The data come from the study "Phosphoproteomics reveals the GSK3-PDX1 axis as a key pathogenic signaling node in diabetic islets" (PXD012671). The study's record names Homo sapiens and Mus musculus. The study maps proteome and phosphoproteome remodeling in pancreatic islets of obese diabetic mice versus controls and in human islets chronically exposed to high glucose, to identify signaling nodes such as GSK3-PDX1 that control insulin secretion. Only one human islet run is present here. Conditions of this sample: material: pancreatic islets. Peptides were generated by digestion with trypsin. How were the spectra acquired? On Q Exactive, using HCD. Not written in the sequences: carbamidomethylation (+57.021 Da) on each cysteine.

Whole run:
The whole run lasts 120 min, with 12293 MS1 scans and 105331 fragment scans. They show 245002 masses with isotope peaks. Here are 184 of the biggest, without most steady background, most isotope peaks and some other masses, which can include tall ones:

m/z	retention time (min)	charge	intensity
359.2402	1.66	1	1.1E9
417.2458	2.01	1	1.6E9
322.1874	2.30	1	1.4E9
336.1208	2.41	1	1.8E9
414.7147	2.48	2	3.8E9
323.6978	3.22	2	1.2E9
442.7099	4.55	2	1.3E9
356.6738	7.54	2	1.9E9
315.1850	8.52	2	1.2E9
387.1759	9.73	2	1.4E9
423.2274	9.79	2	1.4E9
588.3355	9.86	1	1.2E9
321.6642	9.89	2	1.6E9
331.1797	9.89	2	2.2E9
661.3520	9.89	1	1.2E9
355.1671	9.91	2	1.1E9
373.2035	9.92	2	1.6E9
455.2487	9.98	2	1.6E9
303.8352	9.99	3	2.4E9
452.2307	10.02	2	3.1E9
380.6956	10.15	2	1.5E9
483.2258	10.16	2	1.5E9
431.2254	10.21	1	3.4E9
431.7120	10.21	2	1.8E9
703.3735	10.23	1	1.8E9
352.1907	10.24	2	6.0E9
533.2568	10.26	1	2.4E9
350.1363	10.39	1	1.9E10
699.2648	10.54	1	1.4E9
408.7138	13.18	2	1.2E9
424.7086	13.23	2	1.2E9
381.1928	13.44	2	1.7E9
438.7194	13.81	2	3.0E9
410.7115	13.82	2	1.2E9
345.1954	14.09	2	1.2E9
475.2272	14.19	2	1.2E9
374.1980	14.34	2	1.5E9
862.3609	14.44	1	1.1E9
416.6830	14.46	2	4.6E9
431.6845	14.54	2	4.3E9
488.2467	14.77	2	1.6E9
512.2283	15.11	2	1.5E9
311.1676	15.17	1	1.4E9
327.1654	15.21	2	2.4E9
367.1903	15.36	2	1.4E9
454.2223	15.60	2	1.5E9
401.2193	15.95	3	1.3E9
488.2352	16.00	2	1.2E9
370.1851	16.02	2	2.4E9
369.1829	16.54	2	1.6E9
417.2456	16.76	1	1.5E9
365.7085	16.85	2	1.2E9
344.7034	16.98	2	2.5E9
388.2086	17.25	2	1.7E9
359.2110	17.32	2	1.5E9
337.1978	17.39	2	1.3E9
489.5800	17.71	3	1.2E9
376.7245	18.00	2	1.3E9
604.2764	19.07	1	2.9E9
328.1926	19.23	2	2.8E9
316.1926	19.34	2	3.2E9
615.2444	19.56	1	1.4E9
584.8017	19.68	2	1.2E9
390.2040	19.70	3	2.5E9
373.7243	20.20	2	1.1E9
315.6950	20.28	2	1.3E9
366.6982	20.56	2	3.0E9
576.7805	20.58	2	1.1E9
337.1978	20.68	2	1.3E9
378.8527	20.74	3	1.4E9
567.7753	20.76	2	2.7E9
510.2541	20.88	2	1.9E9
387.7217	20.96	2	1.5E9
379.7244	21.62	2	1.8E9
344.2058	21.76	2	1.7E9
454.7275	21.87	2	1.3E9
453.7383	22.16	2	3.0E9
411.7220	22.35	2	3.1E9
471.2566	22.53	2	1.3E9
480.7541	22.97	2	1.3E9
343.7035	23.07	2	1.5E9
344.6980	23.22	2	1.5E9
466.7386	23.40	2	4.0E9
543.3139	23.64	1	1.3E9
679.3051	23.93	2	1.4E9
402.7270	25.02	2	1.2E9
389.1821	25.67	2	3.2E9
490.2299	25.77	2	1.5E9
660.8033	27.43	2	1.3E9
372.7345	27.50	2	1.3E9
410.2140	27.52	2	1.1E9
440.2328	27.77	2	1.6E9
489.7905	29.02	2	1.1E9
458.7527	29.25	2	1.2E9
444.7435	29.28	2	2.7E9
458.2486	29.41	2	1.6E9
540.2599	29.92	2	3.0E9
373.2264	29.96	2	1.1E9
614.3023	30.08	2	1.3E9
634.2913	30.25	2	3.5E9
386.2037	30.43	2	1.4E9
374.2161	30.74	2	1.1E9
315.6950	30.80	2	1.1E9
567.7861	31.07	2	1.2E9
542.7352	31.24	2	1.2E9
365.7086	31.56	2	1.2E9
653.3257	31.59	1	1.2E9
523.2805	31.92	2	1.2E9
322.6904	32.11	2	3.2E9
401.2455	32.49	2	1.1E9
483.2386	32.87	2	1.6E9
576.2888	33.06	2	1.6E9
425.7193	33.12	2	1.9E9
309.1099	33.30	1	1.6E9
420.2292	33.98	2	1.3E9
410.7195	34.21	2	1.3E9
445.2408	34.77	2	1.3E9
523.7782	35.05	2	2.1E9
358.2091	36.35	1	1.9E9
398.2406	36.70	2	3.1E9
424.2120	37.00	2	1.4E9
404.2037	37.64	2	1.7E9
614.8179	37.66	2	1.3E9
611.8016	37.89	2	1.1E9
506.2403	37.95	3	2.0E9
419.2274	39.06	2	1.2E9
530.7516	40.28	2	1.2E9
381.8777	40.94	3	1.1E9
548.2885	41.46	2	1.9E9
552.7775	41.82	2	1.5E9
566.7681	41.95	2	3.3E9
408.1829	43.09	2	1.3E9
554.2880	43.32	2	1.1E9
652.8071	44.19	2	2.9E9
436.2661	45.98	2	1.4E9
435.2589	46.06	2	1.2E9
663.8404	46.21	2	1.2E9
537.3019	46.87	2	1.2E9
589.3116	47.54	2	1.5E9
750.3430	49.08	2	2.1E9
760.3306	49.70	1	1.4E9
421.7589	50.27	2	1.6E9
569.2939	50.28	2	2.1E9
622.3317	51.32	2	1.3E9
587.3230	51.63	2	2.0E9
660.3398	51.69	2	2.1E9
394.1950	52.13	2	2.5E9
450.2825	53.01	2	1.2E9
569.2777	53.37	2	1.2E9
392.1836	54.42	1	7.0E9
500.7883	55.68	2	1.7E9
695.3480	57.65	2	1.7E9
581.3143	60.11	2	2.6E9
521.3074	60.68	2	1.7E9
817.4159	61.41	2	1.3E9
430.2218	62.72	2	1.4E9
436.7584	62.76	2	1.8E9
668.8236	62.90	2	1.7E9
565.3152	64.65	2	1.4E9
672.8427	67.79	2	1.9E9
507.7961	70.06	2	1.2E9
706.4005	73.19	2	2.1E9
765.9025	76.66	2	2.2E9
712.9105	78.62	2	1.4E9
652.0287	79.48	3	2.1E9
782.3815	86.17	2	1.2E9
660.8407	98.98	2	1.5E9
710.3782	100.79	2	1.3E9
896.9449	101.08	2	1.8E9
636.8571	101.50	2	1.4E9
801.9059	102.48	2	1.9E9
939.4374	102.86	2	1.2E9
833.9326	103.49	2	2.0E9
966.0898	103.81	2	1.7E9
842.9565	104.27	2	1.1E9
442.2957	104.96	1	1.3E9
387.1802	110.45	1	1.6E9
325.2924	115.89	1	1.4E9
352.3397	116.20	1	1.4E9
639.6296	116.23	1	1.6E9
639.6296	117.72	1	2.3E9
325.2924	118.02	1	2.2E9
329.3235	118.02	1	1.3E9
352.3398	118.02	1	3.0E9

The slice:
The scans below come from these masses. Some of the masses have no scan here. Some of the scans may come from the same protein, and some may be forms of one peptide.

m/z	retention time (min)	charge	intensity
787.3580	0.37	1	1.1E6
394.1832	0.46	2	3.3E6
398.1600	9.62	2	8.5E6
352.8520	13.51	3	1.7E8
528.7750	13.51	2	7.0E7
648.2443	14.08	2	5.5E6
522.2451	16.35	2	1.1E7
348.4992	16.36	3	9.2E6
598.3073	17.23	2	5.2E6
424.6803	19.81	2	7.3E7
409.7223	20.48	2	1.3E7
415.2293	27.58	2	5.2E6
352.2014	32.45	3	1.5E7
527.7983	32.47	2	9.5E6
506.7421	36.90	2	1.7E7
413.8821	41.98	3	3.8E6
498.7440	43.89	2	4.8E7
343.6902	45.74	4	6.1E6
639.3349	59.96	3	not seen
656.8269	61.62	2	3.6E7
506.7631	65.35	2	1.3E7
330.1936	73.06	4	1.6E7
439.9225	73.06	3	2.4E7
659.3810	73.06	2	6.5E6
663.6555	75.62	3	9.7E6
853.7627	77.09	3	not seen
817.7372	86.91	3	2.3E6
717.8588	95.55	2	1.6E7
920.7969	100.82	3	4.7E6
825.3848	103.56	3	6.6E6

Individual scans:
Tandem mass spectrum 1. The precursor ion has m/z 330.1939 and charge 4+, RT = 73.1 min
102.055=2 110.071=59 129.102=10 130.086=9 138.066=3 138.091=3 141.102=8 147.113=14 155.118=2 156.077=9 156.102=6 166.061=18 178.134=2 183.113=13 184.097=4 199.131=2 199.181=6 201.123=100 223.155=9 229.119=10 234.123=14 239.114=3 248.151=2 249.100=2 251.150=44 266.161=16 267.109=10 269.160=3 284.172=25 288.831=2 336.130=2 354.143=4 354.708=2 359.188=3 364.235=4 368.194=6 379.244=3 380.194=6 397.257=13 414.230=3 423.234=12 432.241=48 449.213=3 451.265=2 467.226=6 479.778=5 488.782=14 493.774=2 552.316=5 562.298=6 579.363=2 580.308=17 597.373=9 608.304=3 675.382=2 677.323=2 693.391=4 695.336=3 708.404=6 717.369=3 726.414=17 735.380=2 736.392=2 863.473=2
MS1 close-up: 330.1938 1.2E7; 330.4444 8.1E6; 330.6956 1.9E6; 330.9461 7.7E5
ID: LDLIHESILHK
Confidence: high
Also possible: nothing close
Peak identities: 102.06 imm. E | 110.07 imm. H | 129.10 y1-H2O | 130.09 y1-NH3 | 147.11 y1 | 199.13 y3++ | 201.12 a2 | 223.16 int IH-CO | 229.12 b2 | 239.11 int HE-CO | 249.10 int HE-H2O | 251.15 int IH | 266.16 y2-H2O | 267.11 int HE | 284.17 y2 | 336.13 int HES-H2O | 354.14 int HES | 354.71 y6-H2O++ | 364.24 int LIH | 379.24 y3-H2O | 380.19 int IHE | 397.26 y3 | 423.23 y7-H2O++ | 432.24 y7++ | 451.27 int SILH | 467.23 int IHES | 479.78 y8-H2O++ | 488.78 y8++ | 579.36 y5-H2O | 597.37 y5 | 708.40 y6-H2O | 726.41 y6 | 863.47 y7

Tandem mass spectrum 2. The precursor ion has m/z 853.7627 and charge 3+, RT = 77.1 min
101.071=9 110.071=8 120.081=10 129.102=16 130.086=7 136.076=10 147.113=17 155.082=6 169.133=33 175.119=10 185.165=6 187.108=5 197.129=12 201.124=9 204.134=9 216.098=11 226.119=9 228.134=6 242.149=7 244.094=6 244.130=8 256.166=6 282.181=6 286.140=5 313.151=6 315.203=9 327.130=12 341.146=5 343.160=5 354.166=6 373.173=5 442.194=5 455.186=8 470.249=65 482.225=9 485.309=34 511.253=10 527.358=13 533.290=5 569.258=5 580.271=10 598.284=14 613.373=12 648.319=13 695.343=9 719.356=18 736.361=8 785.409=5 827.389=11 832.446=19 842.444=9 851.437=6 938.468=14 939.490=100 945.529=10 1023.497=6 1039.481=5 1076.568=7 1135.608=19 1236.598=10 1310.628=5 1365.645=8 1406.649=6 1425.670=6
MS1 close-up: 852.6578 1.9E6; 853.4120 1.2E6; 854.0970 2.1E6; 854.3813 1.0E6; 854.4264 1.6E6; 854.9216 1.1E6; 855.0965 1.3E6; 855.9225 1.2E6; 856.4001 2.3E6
ID: GDLGPASPSQELGSQPVPGGDGAPALGK
Confidence: high
Also possible: nothing close
Peak identities: 101.07 imm. Q | 129.10 y1-H2O | 130.09 y1-NH3 | 147.11 y1 | 155.08 int GP | 169.13 int PV-CO | 187.11 y2-NH3 | 197.13 int PV | 204.13 y2 | 216.10 int SQ | 226.12 int QP | 242.15 int ALG | 244.09 int DGA | 282.18 int PAL | 286.14 b3 | 313.15 int PSQ | 327.13 int PGGD | 341.15 int DGAP | 343.16 b4 | 442.19 int PSQE | 455.19 int PGGDGA | 470.25 y11++ | 485.31 y5 | 511.25 b6 | 580.27 b7-H2O | 598.28 b7 | 613.37 y7 | 695.34 b8 | 785.41 y9 | 842.44 y10 | 939.49 y11 | 1039.48 b11 | 1135.61 y13 | 1406.65 b15-H2O

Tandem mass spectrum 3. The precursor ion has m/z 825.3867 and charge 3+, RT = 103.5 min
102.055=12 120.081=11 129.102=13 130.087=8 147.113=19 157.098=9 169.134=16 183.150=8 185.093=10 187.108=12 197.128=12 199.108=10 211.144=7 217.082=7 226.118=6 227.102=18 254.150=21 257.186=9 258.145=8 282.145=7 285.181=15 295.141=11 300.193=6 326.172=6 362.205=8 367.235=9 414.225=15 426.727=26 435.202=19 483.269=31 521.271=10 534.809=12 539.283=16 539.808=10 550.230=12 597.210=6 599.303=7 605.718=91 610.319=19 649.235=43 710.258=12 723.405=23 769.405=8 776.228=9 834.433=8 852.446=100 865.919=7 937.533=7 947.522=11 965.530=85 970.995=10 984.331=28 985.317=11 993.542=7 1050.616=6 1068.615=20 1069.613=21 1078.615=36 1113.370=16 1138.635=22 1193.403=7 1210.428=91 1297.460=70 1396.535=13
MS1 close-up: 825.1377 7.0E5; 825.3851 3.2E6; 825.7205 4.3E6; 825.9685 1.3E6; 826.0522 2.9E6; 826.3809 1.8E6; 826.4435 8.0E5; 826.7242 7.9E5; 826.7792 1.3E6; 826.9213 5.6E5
ID: PVGLGDALELLVSPECNCDCQK
Confidence: high
Also possible: nothing close
Peak identities: 102.06 imm. E | 129.10 y1-H2O | 130.09 y1-NH3 | 147.11 y1 | 157.10 int VG | 169.13 a2 | 185.09 int SP | 187.11 int VS | 197.13 b2 | 199.11 int PE-CO | 227.10 int PE | 254.15 b3 | 258.15 y2-NH3 | 300.19 int LVS | 367.24 b4 | 435.20 y3 | 521.27 b6-H2O | 539.28 b6 | 550.23 y4 | 597.21 y9-NH3++ | 605.72 y9++ | 610.32 b7 | 649.24 y10++ | 710.26 y5 | 723.41 b8 | 776.23 int PECNCD | 834.43 b9-H2O | 852.45 b9 | 937.53 a10 | 947.52 b10-H2O | 965.53 b10 | 984.33 y7 | 1050.62 a11 | 1078.62 b11 | 1113.37 y8 | 1193.40 y9-NH3 | 1210.43 y9 | 1297.46 y10 | 1396.54 y11

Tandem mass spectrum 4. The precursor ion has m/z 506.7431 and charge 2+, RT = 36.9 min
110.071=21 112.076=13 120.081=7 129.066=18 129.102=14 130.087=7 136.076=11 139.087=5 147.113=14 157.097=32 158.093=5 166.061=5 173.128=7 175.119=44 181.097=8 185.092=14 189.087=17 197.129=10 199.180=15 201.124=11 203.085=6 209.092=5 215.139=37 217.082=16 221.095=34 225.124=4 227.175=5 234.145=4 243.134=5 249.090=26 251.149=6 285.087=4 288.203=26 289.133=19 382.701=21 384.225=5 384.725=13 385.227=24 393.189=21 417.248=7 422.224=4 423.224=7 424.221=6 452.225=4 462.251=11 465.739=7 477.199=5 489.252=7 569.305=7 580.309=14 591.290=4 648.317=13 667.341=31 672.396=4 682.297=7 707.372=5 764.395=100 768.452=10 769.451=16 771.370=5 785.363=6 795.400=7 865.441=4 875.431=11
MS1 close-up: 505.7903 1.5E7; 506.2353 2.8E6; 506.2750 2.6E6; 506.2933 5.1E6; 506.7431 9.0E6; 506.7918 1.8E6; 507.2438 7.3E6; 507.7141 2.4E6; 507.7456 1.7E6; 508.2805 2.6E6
ID: M[Oxidation]TPSYEIR
Confidence: high
Also possible: nothing close
Peak identities: 136.08 imm. Y | 158.09 y1-NH3 | 175.12 y1 | 185.09 b2-CH4SO | 221.10 a2 | 249.09 b2 | 288.20 y2 | 382.70 y6++ | 417.25 y3 | 424.22 y7-H2O++ | 477.20 int PSYE | 580.31 y4 | 667.34 y5 | 764.40 y6 | 865.44 y7

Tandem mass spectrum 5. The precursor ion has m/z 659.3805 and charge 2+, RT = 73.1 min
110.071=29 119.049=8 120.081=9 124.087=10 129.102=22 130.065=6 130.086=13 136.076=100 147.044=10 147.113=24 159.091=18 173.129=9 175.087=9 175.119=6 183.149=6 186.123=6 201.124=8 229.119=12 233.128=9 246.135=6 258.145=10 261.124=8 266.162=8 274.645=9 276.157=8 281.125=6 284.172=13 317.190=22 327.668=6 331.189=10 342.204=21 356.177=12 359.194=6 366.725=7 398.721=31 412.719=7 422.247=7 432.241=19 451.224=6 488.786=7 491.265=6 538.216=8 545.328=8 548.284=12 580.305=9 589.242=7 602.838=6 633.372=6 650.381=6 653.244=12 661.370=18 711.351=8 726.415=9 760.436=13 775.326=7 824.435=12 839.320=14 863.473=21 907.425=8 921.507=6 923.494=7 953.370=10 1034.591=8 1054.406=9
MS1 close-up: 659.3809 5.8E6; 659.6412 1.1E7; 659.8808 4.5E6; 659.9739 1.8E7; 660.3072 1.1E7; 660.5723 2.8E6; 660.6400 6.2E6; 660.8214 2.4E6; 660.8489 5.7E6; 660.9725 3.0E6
Same neutral mass as scan 1, at another charge and at about the same time. Recurring here: scan 1's b2, y1, y2, y6, y7, y7++ and y8++.
ID: LDLIHESILHK
Confidence: high
Also possible: nothing close
Peak identities: 110.07 imm. H | 129.10 y1-H2O | 130.09 y1-NH3 | 147.11 y1 | 201.12 a2 | 229.12 b2 | 266.16 y2-H2O | 284.17 y2 | 342.20 b3 | 432.24 y7++ | 488.79 y8++ | 545.33 y9++ | 602.84 y10++ | 650.38 precursor-H2O++ | 726.42 y6 | 863.47 y7 | 921.51 b8 | 1034.59 b9

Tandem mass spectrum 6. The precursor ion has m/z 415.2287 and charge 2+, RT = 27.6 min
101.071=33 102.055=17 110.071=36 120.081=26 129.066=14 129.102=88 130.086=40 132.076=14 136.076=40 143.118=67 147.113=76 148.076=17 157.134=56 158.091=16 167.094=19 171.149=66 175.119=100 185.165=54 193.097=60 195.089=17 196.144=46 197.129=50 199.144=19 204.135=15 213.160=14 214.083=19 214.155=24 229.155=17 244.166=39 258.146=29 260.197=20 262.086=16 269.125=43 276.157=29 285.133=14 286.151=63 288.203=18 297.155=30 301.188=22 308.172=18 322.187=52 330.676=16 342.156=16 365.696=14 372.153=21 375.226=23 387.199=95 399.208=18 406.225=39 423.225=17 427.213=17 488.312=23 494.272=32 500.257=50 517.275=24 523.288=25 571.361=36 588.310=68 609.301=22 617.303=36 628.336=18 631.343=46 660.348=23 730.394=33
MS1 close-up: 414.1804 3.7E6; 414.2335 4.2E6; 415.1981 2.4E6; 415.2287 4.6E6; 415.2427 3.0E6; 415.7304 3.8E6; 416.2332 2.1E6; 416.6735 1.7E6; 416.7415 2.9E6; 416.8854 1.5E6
ID: QIANIDR
Confidence: medium
Also possible: VLGHFEK (very low)
More than one peptide fits the precursor and some of the fragments.
Peak identities (top candidate): 101.07 a1 | 158.09 y1-NH3 | 175.12 y1 | 214.16 a2 | 406.23 precursor-H2O++ | 517.28 y4 | 523.29 b5-NH3 | 588.31 y5

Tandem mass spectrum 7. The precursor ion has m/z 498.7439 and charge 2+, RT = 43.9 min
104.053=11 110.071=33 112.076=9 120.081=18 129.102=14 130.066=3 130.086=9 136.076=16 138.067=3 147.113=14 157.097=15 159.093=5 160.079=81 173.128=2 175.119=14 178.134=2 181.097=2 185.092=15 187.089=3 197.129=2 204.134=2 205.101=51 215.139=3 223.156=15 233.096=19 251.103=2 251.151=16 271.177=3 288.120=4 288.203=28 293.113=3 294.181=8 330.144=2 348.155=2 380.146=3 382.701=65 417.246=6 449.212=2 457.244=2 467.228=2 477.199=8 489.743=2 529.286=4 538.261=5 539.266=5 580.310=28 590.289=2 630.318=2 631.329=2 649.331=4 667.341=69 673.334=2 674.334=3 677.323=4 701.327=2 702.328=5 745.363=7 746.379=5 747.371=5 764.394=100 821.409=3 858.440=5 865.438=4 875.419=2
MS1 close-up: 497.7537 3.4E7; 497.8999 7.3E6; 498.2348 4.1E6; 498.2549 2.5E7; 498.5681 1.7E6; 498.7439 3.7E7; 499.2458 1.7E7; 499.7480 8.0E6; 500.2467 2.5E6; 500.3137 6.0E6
Relative to scan 4, this peptide measures about 16.00 Da lighter. Recurring here: that scan's y1, y2, y3, y4, y5, y6, y6++ and y7. Shifted by that mass: scan 4's b2 to 233.10.
ID: MTPSYEIR
Confidence: high
Also possible: nothing close
Peak identities: 104.05 imm. M | 136.08 imm. Y | 157.10 int PS-CO | 175.12 y1 | 185.09 int PS | 205.10 a2 | 233.10 b2 | 251.10 int SY | 271.18 y2-NH3 | 288.20 y2 | 293.11 int YE | 330.14 b3 | 348.16 int PSY | 380.15 int SYE | 382.70 y6++ | 417.25 y3 | 477.20 int PSYE | 489.74 precursor-H2O++ | 580.31 y4 | 649.33 y5-H2O | 667.34 y5 | 746.38 y6-H2O | 747.37 y6-NH3 | 764.39 y6 | 865.44 y7
Looks chimeric with: HLTDAYFK, 2+, precursor 497.75. Ions: 147.11 y1 | 251.15 b2 | 294.18 y2 | 457.24 y3 | 467.23 b4 | 538.26 b5 | 701.33 b6

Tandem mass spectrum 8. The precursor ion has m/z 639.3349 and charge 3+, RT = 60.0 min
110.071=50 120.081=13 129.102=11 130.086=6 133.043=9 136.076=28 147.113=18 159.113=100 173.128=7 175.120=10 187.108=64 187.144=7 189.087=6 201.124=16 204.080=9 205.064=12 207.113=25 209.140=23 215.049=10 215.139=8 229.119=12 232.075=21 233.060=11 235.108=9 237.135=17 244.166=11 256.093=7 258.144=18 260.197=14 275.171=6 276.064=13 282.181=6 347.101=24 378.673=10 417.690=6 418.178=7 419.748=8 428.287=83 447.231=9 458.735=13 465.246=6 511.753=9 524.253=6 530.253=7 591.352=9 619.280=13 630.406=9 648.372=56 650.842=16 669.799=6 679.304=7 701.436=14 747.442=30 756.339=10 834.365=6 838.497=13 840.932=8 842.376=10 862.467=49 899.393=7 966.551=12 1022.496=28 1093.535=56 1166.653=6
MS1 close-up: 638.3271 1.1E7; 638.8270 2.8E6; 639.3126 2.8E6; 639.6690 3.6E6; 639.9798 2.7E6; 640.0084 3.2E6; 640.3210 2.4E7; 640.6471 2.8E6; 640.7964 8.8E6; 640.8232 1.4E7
ID: none found

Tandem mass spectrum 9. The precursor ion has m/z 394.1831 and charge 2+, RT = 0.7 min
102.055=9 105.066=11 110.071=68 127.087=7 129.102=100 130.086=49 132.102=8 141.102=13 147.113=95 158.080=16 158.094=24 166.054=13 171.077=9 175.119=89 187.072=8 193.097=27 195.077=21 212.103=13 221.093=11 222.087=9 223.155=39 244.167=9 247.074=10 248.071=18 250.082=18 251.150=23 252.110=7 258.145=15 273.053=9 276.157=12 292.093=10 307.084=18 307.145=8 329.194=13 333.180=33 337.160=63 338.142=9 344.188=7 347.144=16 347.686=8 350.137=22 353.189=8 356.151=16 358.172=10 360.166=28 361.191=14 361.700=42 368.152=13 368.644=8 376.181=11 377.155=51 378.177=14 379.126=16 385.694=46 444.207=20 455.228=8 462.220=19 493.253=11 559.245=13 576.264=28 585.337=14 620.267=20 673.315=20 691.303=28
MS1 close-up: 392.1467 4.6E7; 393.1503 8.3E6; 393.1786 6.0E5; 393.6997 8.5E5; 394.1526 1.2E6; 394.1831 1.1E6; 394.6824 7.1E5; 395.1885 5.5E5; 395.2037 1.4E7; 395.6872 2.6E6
ID: NPNEGEK
Confidence: high
Also possible: nothing close
Peak identities: 102.06 imm. E | 129.10 y1-H2O | 130.09 y1-NH3 | 147.11 y1 | 195.08 b2-NH3 | 212.10 b2 | 258.15 y2-H2O | 276.16 y2 | 333.18 y3 | 337.16 y6++ | 444.21 y4-H2O | 462.22 y4 | 576.26 y5 | 673.32 y6

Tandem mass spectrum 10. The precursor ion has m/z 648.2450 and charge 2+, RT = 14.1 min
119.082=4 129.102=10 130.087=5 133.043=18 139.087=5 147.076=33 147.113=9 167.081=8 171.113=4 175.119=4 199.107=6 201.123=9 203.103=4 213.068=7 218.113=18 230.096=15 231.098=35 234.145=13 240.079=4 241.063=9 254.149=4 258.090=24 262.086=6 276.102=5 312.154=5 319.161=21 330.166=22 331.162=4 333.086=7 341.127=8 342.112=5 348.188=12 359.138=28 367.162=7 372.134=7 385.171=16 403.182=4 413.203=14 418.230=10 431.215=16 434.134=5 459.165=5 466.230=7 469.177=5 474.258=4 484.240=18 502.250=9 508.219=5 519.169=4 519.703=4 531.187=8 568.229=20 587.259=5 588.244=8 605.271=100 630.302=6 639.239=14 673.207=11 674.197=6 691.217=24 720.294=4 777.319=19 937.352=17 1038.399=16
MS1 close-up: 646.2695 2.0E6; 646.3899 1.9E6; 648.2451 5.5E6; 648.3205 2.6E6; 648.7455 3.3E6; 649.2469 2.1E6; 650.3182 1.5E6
ID: CPTCGDPCNSK
Confidence: high
Also possible: nothing close
Peak identities: 129.10 y1-H2O | 130.09 y1-NH3 | 133.04 a1 | 147.11 y1 | 171.11 int PT-CO | 199.11 int PT | 230.10 a2 | 234.15 y2 | 240.08 b2-H2O | 258.09 b2 | 262.09 int TC | 331.16 y3-NH3 | 333.09 int CGD | 341.13 b3-H2O | 348.19 y3 | 359.14 b3 | 372.13 int PCN | 434.13 int TCGD | 459.17 int PCNS | 469.18 y8++ | 508.22 y4 | 519.17 b4 | 519.70 y9++ | 531.19 int PTCGD | 568.23 y10++ | 587.26 y5-H2O | 588.24 y5-NH3 | 605.27 y5 | 639.24 precursor-H2O++ | 673.21 b6-H2O | 691.22 b6 | 720.29 y6 | 777.32 y7 | 937.35 y8 | 1038.40 y9

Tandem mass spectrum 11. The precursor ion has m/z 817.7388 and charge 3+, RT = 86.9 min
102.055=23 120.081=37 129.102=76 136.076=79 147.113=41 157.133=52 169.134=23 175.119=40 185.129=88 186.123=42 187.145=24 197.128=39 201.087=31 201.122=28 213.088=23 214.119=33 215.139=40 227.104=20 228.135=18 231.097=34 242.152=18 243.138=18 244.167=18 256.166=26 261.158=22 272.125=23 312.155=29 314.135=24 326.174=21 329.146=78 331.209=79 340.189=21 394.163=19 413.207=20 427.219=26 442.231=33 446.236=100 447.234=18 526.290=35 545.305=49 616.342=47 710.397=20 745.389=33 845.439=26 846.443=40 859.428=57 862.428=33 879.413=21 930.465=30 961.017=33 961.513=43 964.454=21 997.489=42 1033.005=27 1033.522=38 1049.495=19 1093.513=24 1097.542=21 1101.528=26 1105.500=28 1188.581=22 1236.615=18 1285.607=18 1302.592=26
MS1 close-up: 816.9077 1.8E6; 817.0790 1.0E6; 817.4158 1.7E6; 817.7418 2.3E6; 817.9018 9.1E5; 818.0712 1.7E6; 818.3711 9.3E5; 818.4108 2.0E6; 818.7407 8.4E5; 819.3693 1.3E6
ID: LTETVVTEYLNSGNANEAVN[Deamidated]GVR
Confidence: high
Also possible: nothing close
Peak identities: 102.06 imm. E | 136.08 imm. Y | 175.12 y1 | 187.15 a2 | 197.13 b2-H2O | 215.14 b2 | 272.13 int VN[Deamidated]G | 326.17 b3-H2O | 331.21 y3 | 394.16 int TEY | 427.22 b4-H2O | 446.24 y4 | 526.29 b5-H2O | 545.31 y5 | 616.34 y6 | 745.39 y7 | 859.43 y8 | 930.47 y9 | 1101.53 y11

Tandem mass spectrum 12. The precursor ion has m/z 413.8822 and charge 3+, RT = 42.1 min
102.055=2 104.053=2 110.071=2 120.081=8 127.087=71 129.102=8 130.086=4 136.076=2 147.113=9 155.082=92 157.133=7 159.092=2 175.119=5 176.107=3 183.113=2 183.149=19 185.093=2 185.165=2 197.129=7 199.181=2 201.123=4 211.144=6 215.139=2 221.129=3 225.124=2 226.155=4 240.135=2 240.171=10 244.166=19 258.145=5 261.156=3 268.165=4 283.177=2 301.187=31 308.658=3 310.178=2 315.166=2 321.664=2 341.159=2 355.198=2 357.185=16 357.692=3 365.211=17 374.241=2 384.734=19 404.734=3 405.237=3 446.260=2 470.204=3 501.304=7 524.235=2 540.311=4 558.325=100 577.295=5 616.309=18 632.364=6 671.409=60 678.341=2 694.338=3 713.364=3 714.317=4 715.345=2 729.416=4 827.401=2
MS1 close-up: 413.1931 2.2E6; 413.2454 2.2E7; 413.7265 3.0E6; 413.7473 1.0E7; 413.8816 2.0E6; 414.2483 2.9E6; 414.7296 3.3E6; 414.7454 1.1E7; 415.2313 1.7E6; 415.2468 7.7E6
ID: KATEPPPSQER
Confidence: fairly high
Also possible: nothing close
Peak identities: 102.06 imm. E | 175.12 y1 | 183.11 b2-NH3 | 283.18 b3-H2O | 301.19 b3 | 308.66 y5++ | 357.19 y6++ | 616.31 y5 | 713.36 y6

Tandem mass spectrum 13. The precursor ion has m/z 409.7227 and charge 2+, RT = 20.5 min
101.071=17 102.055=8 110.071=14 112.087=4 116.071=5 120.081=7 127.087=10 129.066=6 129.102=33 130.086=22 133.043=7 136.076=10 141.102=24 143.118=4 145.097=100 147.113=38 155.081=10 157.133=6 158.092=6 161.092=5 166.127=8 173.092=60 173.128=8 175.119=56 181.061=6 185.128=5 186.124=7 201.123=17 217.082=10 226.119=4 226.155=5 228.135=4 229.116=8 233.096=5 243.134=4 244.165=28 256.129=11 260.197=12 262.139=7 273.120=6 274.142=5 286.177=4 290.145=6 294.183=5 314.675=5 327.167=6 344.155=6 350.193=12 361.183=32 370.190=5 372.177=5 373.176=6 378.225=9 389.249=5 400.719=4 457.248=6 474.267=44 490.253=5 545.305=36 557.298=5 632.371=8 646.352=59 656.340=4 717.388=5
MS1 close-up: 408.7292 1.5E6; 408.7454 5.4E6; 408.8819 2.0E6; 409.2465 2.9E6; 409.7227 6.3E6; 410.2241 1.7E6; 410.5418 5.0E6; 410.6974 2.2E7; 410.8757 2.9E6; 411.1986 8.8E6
ID: TATALADR
Confidence: high
Also possible: nothing close
Peak identities: 112.09 imm. R-NH3 | 145.10 a2 | 155.08 b2-H2O | 157.13 int AL-CO | 158.09 y1-NH3 | 173.09 b2 | 175.12 y1 | 185.13 int AL | 256.13 b3-H2O | 273.12 y2-NH3 | 274.14 b3 | 286.18 int TAL | 290.15 y2 | 314.68 y6-H2O++ | 327.17 b4-H2O | 344.16 y3-NH3 | 350.19 y7-H2O++ | 361.18 y3 | 400.72 precursor-H2O++ | 474.27 y4 | 545.31 y5 | 646.35 y6 | 717.39 y7

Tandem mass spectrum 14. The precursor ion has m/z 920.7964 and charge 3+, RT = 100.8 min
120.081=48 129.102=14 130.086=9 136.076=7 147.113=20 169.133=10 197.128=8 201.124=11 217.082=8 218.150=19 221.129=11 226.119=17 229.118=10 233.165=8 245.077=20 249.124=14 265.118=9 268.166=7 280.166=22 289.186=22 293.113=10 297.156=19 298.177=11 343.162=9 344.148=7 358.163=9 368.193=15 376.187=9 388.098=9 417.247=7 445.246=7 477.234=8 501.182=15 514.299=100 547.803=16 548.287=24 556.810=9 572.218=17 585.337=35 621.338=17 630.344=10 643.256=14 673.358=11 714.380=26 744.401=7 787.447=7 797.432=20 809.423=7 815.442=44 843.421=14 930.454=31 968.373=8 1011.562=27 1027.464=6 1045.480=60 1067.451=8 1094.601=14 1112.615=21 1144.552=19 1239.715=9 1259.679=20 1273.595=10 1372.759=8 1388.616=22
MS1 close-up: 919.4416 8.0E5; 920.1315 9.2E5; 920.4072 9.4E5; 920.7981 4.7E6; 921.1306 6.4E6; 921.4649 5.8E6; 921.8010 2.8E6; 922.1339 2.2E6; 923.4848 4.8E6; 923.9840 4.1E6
ID: EYVRPGLPVTFIDEVDSEEAPQAAK
Confidence: high
Also possible: nothing close
Peak identities: 120.08 imm. F | 129.10 y1-H2O | 130.09 y1-NH3 | 136.08 imm. Y | 147.11 y1 | 169.13 int PV-CO | 197.13 int PV | 201.12 y2-NH3 | 217.08 int SE | 218.15 y2 | 221.13 int TF-CO | 226.12 int PQ | 229.12 int ID | 245.08 int DE | 249.12 int TF | 265.12 a2 | 268.17 int PGL | 280.17 int PVT-H2O | 289.19 y3 | 293.11 b2 | 297.16 int APQ | 298.18 int PVT | 344.15 int DEV | 358.16 int IDE | 368.19 int APQA | 376.19 int FID | 417.25 y4 | 445.25 int PVTF | 477.23 int TFID | 514.30 y5 | 547.80 b10-H2O++ | 548.29 b4 | 556.81 b10++ | 585.34 y6 | 621.34 b11-H2O++ | 630.34 b11++ | 673.36 int PVTFID | 714.38 y7 | 744.40 b13++ | 787.45 a7 | 797.43 b7-H2O | 815.44 b7 | 843.42 y8 | 930.45 y9 | 1011.56 b9 | 1027.46 y10-H2O | 1045.48 y10 | 1094.60 b10-H2O | 1112.62 b10 | 1144.55 y11 | 1259.68 b11 | 1273.60 y12 | 1372.76 b12 | 1388.62 y13

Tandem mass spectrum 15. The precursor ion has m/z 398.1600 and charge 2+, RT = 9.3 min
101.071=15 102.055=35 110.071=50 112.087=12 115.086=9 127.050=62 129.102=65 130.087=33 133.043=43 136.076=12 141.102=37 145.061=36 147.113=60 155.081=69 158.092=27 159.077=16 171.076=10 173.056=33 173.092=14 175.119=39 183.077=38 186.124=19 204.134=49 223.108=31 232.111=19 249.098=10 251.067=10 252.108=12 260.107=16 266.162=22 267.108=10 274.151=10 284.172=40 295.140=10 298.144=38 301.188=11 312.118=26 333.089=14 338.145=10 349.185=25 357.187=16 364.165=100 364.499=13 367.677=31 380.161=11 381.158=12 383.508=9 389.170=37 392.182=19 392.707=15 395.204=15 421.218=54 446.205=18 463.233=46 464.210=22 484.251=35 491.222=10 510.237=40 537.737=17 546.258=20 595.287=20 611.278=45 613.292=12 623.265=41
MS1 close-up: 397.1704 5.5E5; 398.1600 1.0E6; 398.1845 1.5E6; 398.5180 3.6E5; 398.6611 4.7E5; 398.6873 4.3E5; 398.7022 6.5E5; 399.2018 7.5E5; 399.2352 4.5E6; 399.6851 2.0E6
ID: GDCVCGK
Confidence: high
Also possible: nothing close
Peak identities: 129.10 y1-H2O | 130.09 y1-NH3 | 133.04 imm. C(cam) | 145.06 a2 | 147.11 y1 | 173.06 b2 | 186.12 y2-H2O | 204.13 y2 | 333.09 b3 | 364.17 y3 | 446.21 y4-NH3 | 463.23 y4 | 623.27 y5

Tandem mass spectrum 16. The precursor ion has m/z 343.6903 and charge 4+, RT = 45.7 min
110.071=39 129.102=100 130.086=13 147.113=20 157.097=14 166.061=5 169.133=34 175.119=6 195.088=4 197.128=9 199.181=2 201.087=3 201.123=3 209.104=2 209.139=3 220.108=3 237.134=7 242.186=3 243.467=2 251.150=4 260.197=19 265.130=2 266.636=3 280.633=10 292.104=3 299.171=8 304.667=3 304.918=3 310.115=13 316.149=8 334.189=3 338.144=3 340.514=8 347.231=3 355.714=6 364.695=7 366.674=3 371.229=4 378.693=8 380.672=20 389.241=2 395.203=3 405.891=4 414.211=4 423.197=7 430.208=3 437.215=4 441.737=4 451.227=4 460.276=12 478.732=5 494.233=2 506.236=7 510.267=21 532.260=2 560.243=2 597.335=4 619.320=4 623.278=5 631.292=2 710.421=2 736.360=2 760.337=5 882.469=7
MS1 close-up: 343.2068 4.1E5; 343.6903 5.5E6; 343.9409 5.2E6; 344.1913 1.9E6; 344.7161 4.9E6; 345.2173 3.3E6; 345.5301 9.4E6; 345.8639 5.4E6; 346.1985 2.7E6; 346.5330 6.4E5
ID: LKQ[Deamidated]KLEAHM[Oxidation]EK
Confidence: low
Also possible: LKQKLEAHM[Oxidation]EK at M+1 (low)
Either deamidation, or the instrument picked a heavier isotope.
Peak identities (top candidate): 110.07 imm. H | 129.10 y1-H2O | 130.09 y1-NH3 | 147.11 y1 | 242.19 b2 | 280.63 y4++ | 316.15 y5++ | 371.23 b3 | 380.67 y6++ | 423.20 y3 | 437.22 y7++ | 560.24 y4 | 631.29 y5 | 760.34 y6

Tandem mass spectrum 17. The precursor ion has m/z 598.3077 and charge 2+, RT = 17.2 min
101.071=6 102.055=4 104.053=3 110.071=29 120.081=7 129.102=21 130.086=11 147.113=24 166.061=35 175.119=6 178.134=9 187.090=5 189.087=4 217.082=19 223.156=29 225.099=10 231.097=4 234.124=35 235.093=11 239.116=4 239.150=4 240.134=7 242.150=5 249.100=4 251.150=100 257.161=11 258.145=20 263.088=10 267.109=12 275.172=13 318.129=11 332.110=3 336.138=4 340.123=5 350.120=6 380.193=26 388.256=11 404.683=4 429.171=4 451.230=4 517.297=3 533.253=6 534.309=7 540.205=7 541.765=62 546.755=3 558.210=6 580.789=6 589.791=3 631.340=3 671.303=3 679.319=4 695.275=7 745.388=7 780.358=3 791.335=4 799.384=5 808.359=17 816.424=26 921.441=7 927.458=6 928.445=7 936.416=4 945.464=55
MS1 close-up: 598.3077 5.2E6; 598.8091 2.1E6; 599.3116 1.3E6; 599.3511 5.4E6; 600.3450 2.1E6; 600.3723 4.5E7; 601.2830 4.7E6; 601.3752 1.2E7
ID: LHEANNELQK
Confidence: high
Also possible: nothing close
Peak identities: 101.07 imm. Q | 102.06 imm. E | 110.07 imm. H | 129.10 y1-H2O | 130.09 y1-NH3 | 147.11 y1 | 223.16 a2 | 239.12 int HE-CO | 242.15 int LQ | 249.10 int HE-H2O | 251.15 b2 | 257.16 y2-H2O | 258.15 y2-NH3 | 267.11 int HE | 275.17 y2 | 380.19 b3 | 388.26 y3 | 404.68 b7++ | 429.17 int EANN | 451.23 b4 | 517.30 y4 | 533.25 y9-NH3++ | 541.77 y9++ | 589.79 precursor-NH3++ | 631.34 y5 | 679.32 b6 | 745.39 y6 | 791.34 b7-NH3 | 808.36 b7 | 816.42 y7 | 921.44 b8 | 927.46 y8-H2O | 928.45 y8-NH3 | 945.46 y8

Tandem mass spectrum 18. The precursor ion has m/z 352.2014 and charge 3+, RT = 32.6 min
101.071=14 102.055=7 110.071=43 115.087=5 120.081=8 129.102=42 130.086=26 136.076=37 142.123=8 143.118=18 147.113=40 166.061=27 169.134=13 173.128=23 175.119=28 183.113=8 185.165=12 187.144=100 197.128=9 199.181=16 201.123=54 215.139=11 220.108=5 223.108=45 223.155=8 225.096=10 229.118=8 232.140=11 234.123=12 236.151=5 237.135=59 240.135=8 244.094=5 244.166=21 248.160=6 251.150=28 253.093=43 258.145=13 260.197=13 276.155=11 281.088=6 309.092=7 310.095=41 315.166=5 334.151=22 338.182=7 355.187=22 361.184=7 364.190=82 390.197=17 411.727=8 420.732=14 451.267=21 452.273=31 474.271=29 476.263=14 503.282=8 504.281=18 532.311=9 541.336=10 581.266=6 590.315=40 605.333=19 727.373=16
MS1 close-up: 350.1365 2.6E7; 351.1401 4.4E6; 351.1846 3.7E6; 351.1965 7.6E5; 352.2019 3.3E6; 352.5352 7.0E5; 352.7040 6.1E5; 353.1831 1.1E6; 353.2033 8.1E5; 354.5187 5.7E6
ID: TIIHSINEK
Confidence: high
Also possible: nothing close
Peak identities: 102.06 imm. E | 110.07 imm. H | 129.10 y1-H2O | 130.09 y1-NH3 | 147.11 y1 | 187.14 a2 | 197.13 b2-H2O | 215.14 b2 | 258.15 y2-H2O | 276.16 y2 | 315.17 int SIN | 338.18 int IHS | 355.19 y6-H2O++ | 364.19 y6++ | 390.20 y3 | 411.73 y7-H2O++ | 420.73 y7++ | 451.27 int IIHS | 503.28 y4 | 590.32 y5 | 727.37 y6

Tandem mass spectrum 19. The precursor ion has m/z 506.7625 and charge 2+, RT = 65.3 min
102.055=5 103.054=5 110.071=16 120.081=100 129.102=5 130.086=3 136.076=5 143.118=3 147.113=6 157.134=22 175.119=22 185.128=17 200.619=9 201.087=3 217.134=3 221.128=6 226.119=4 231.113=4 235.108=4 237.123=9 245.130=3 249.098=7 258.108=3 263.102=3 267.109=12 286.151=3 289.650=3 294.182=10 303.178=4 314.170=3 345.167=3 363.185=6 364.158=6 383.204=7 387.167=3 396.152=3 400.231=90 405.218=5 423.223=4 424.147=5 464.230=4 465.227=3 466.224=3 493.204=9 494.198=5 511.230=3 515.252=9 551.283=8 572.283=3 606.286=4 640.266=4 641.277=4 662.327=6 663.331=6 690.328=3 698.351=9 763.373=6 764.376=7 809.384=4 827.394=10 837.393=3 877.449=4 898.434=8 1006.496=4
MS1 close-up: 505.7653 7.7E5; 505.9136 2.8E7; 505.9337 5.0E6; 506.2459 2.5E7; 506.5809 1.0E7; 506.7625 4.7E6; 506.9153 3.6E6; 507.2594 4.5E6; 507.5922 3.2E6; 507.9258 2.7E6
ID: LAEFGAEFK at M+1
Confidence: fairly high
Also possible: nothing close
Peak identities: 102.06 imm. E | 120.08 imm. F | 129.10 y1-H2O | 130.09 y1-NH3 | 147.11 y1 | 157.13 a2 | 185.13 b2 | 258.11 int GAE | 294.18 y2 | 314.17 b3 | 405.22 y3-H2O | 423.22 y3 | 551.28 y5 | 698.35 y6 | 809.38 y7-H2O | 827.39 y7 | 898.43 y8
Looks chimeric with: FPEHELTFDPQR, 3+, precursor 505.91. Ions: 175.12 y1 | 245.13 b2 | 303.18 y2 | 400.23 y3 | 511.23 b4 | 662.33 y5 | 763.37 y6

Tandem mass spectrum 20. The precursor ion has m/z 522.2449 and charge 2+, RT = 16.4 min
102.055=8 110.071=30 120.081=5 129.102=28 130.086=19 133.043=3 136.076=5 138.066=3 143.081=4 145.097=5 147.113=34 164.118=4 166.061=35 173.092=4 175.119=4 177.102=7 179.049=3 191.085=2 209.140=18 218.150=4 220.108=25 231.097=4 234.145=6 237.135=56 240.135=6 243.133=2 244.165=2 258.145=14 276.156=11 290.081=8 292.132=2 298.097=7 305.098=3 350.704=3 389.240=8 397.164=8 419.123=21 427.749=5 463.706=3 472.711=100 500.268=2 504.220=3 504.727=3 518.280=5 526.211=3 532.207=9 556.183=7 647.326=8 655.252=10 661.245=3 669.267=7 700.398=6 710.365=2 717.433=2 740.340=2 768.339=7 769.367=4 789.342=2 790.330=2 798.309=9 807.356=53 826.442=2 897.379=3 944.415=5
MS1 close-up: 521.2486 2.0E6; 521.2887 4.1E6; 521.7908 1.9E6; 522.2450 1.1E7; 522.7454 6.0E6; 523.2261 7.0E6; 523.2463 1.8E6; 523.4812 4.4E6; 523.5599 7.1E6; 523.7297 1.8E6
ID: VHCEELEK
Confidence: high
Also possible: nothing close
Peak identities: 102.06 imm. E | 110.07 imm. H | 129.10 y1-H2O | 130.09 y1-NH3 | 133.04 imm. C(cam) | 147.11 y1 | 209.14 a2 | 237.14 b2 | 243.13 int EL | 258.15 y2-H2O | 276.16 y2 | 290.08 int CE | 298.10 int HC | 389.24 y3 | 397.16 b3 | 419.12 int CEE | 463.71 y7-H2O++ | 472.71 y7++ | 500.27 y4-H2O | 518.28 y4 | 526.21 b4 | 532.21 int CEEL | 556.18 int HCEE | 647.33 y5 | 655.25 b5 | 740.34 a6 | 768.34 b6 | 789.34 y6-H2O | 790.33 y6-NH3 | 807.36 y6 | 897.38 b7 | 944.42 y7

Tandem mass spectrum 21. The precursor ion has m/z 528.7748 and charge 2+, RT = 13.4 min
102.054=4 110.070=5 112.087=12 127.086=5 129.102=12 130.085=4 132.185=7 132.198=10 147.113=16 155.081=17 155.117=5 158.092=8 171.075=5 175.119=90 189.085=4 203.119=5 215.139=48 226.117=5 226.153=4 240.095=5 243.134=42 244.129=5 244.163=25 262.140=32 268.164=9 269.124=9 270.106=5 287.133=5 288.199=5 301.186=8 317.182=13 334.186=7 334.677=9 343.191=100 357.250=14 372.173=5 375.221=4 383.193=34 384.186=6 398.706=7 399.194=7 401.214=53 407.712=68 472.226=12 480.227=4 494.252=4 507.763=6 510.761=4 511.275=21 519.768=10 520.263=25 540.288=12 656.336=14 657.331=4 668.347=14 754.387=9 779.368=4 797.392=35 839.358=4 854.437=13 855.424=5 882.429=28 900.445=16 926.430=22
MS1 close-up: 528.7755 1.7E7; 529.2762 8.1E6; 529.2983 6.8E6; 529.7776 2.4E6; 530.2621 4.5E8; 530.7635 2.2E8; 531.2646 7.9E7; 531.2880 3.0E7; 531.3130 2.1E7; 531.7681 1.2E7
ID: LEEQRPER
Confidence: high
Also possible: nothing close
Peak identities: 102.05 imm. E | 112.09 imm. R-NH3 | 158.09 y1-NH3 | 175.12 y1 | 215.14 a2 | 243.13 b2 | 287.13 y2-NH3 | 334.19 y5-H2O++ | 334.68 y5-NH3++ | 343.19 y5++ | 372.17 b3 | 384.19 y3-NH3 | 398.71 y6-H2O++ | 399.19 y6-NH3++ | 401.21 y3 | 407.71 y6++ | 519.77 precursor-H2O++ | 520.26 precursor-NH3++ | 540.29 y4-NH3 | 656.34 b5 | 668.35 y5-NH3 | 797.39 y6-NH3 | 854.44 a7 | 882.43 b7 | 926.43 y7-NH3

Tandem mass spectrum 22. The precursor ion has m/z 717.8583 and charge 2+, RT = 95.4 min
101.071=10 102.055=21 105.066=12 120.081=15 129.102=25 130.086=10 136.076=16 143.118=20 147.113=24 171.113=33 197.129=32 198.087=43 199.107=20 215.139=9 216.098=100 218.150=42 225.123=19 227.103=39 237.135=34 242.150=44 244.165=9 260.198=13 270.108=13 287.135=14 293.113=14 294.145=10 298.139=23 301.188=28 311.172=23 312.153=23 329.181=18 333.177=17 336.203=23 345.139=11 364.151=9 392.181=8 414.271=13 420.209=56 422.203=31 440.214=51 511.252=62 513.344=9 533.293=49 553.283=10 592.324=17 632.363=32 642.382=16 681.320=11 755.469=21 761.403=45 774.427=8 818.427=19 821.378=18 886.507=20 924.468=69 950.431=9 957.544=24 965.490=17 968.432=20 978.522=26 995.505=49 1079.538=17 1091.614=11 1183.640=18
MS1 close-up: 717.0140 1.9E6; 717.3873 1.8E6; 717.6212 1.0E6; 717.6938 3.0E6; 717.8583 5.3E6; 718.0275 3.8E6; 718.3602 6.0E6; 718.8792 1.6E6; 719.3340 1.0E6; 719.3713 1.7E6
ID: QISQ[Ammonia-loss]AYEVLSDAK
Confidence: fairly high
Also possible: nothing close
Peak identities: 101.07 a1 | 102.06 imm. E | 129.10 y1-H2O | 130.09 y1-NH3 | 136.08 imm. Y | 147.11 y1 | 218.15 y2 | 225.12 b2-NH3 | 242.15 b2 | 270.11 int SQ[Ammonia-loss]A | 293.11 int YE | 301.19 a3 | 311.17 b3-H2O | 312.15 b3-NH3 | 329.18 b3 | 333.18 y3 | 364.15 int AYE | 392.18 int YEV | 420.21 y4 | 422.20 b4-H2O | 440.21 b4 | 511.25 b5 | 533.29 y5 | 632.36 y6 | 761.40 y7 | 924.47 y8 | 995.51 y9

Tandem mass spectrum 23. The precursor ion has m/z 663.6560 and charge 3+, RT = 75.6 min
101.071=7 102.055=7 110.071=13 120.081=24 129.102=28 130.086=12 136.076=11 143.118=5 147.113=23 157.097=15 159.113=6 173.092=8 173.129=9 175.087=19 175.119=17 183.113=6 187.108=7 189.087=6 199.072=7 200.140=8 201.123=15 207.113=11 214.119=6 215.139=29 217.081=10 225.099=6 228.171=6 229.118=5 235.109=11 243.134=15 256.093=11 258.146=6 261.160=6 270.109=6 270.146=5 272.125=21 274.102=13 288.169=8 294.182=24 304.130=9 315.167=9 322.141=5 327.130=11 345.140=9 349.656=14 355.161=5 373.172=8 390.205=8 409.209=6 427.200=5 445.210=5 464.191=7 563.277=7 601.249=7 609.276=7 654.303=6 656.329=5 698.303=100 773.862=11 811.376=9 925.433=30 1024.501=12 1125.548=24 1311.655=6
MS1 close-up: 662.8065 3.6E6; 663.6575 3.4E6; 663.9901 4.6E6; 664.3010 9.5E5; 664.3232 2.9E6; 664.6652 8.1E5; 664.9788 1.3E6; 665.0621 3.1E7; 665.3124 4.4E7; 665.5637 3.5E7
ID: VGDTASFSVTVNIPHCER
Confidence: high
Also possible: nothing close
Peak identities: 102.06 imm. E | 110.07 imm. H | 120.08 imm. F | 129.10 a2 | 157.10 b2 | 159.11 int SV-CO | 173.09 int TA | 173.13 int VT-CO | 175.12 y1 | 183.11 int VT-H2O | 187.11 int SV | 189.09 int DT-CO | 199.07 int DT-H2O | 201.12 int VT | 207.11 int SF-CO | 214.12 int VN | 217.08 int DT | 235.11 int SF | 256.09 int GDT-H2O | 272.13 b3 | 274.10 int GDT | 304.13 int SFS-H2O | 315.17 int TVN | 322.14 int SFS | 345.14 int GDTA | 349.66 y5++ | 355.16 b4-H2O | 373.17 b4 | 464.19 y3 | 563.28 y9++ | 601.25 y4 | 656.33 y11++ | 698.30 y5 | 925.43 y7 | 1024.50 y8 | 1125.55 y9 | 1311.66 y11

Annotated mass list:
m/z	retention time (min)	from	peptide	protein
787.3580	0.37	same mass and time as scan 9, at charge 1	NPNEGEK	DNAJA1
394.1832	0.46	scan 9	NPNEGEK	DNAJA1
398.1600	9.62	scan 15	GDCVCGK	ITGB6
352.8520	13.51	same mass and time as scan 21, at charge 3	LEEQRPER	TPT1 (or a close relative)
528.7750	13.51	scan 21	LEEQRPER	TPT1 (or a close relative)
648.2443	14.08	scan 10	CPTCGDPCNSK	ITGB6
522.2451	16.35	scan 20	VHCEELEK	HOOK1
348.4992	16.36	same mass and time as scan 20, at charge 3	VHCEELEK	HOOK1
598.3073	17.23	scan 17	LHEANNELQK	HOOK3
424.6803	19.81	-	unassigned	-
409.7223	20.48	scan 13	TATALADR	TPRN
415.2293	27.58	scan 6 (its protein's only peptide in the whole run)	QIANIDR (uncertain)	ZMYND11, if the peptide is right (rests on one peptide)
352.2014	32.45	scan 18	TIIHSINEK	ITGB6
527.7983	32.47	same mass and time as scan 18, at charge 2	TIIHSINEK	ITGB6
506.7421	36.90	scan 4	M[Oxidation]TPSYEIR	DHX9
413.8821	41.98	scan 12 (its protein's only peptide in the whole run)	KATEPPPSQER	LILRB2 (rests on one peptide)
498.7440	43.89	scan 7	MTPSYEIR	DHX9
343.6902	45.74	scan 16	LKQ[Deamidated]KLEAHM[Oxidation]EK (uncertain)	HOOK1
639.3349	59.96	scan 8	unassigned	-
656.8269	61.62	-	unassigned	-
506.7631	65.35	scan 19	LAEFGAEFK at M+1	-
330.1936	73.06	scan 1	LDLIHESILHK	EIF4G2
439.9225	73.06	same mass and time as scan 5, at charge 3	LDLIHESILHK	EIF4G2
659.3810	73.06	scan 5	LDLIHESILHK	EIF4G2
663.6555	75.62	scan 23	VGDTASFSVTVNIPHCER	ITGB6
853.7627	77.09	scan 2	GDLGPASPSQELGSQPVPGGDGAPALGK	TPRN
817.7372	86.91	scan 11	LTETVVTEYLNSGNANEAVN[Deamidated]GVR	EIF4G2
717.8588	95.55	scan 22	QISQ[Ammonia-loss]AYEVLSDAK	DNAJA1
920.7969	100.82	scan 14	EYVRPGLPVTFIDEVDSEEAPQAAK	TPRN
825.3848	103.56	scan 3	PVGLGDALELLVSPECNCDCQK	ITGB6

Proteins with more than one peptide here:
- Scans 1, 5 and 11: 2 peptides of Eukaryotic translation initiation factor 4 gamma 2 (EIF4G2, P78344). These scans cover residues 220-230 and 547-569 of its 907 residues.
- Scans 2, 13 and 14: 3 peptides of Taperin (TPRN, Q4KMQ1). These scans cover residues 356-383, 402-409 and 447-471 of its 711 residues.
- Scans 3, 10, 15, 18 and 23: 5 peptides of Integrin beta-6 (ITGB6, P18564). These scans cover residues 411-428, 437-458, 595-601, 617-627 and 692-700 of its 788 residues.
- Scans 9 and 22: 2 peptides of DnaJ homolog subfamily A member 1 (DNAJA1, P31689). These scans cover residues 38-44 and 47-59 of its 397 residues.
- Scans 16 and 20: 2 peptides of Protein Hook homolog 1 (HOOK1, Q9UJC3). These scans cover residues 273-280 and 546-556 of its 728 residues.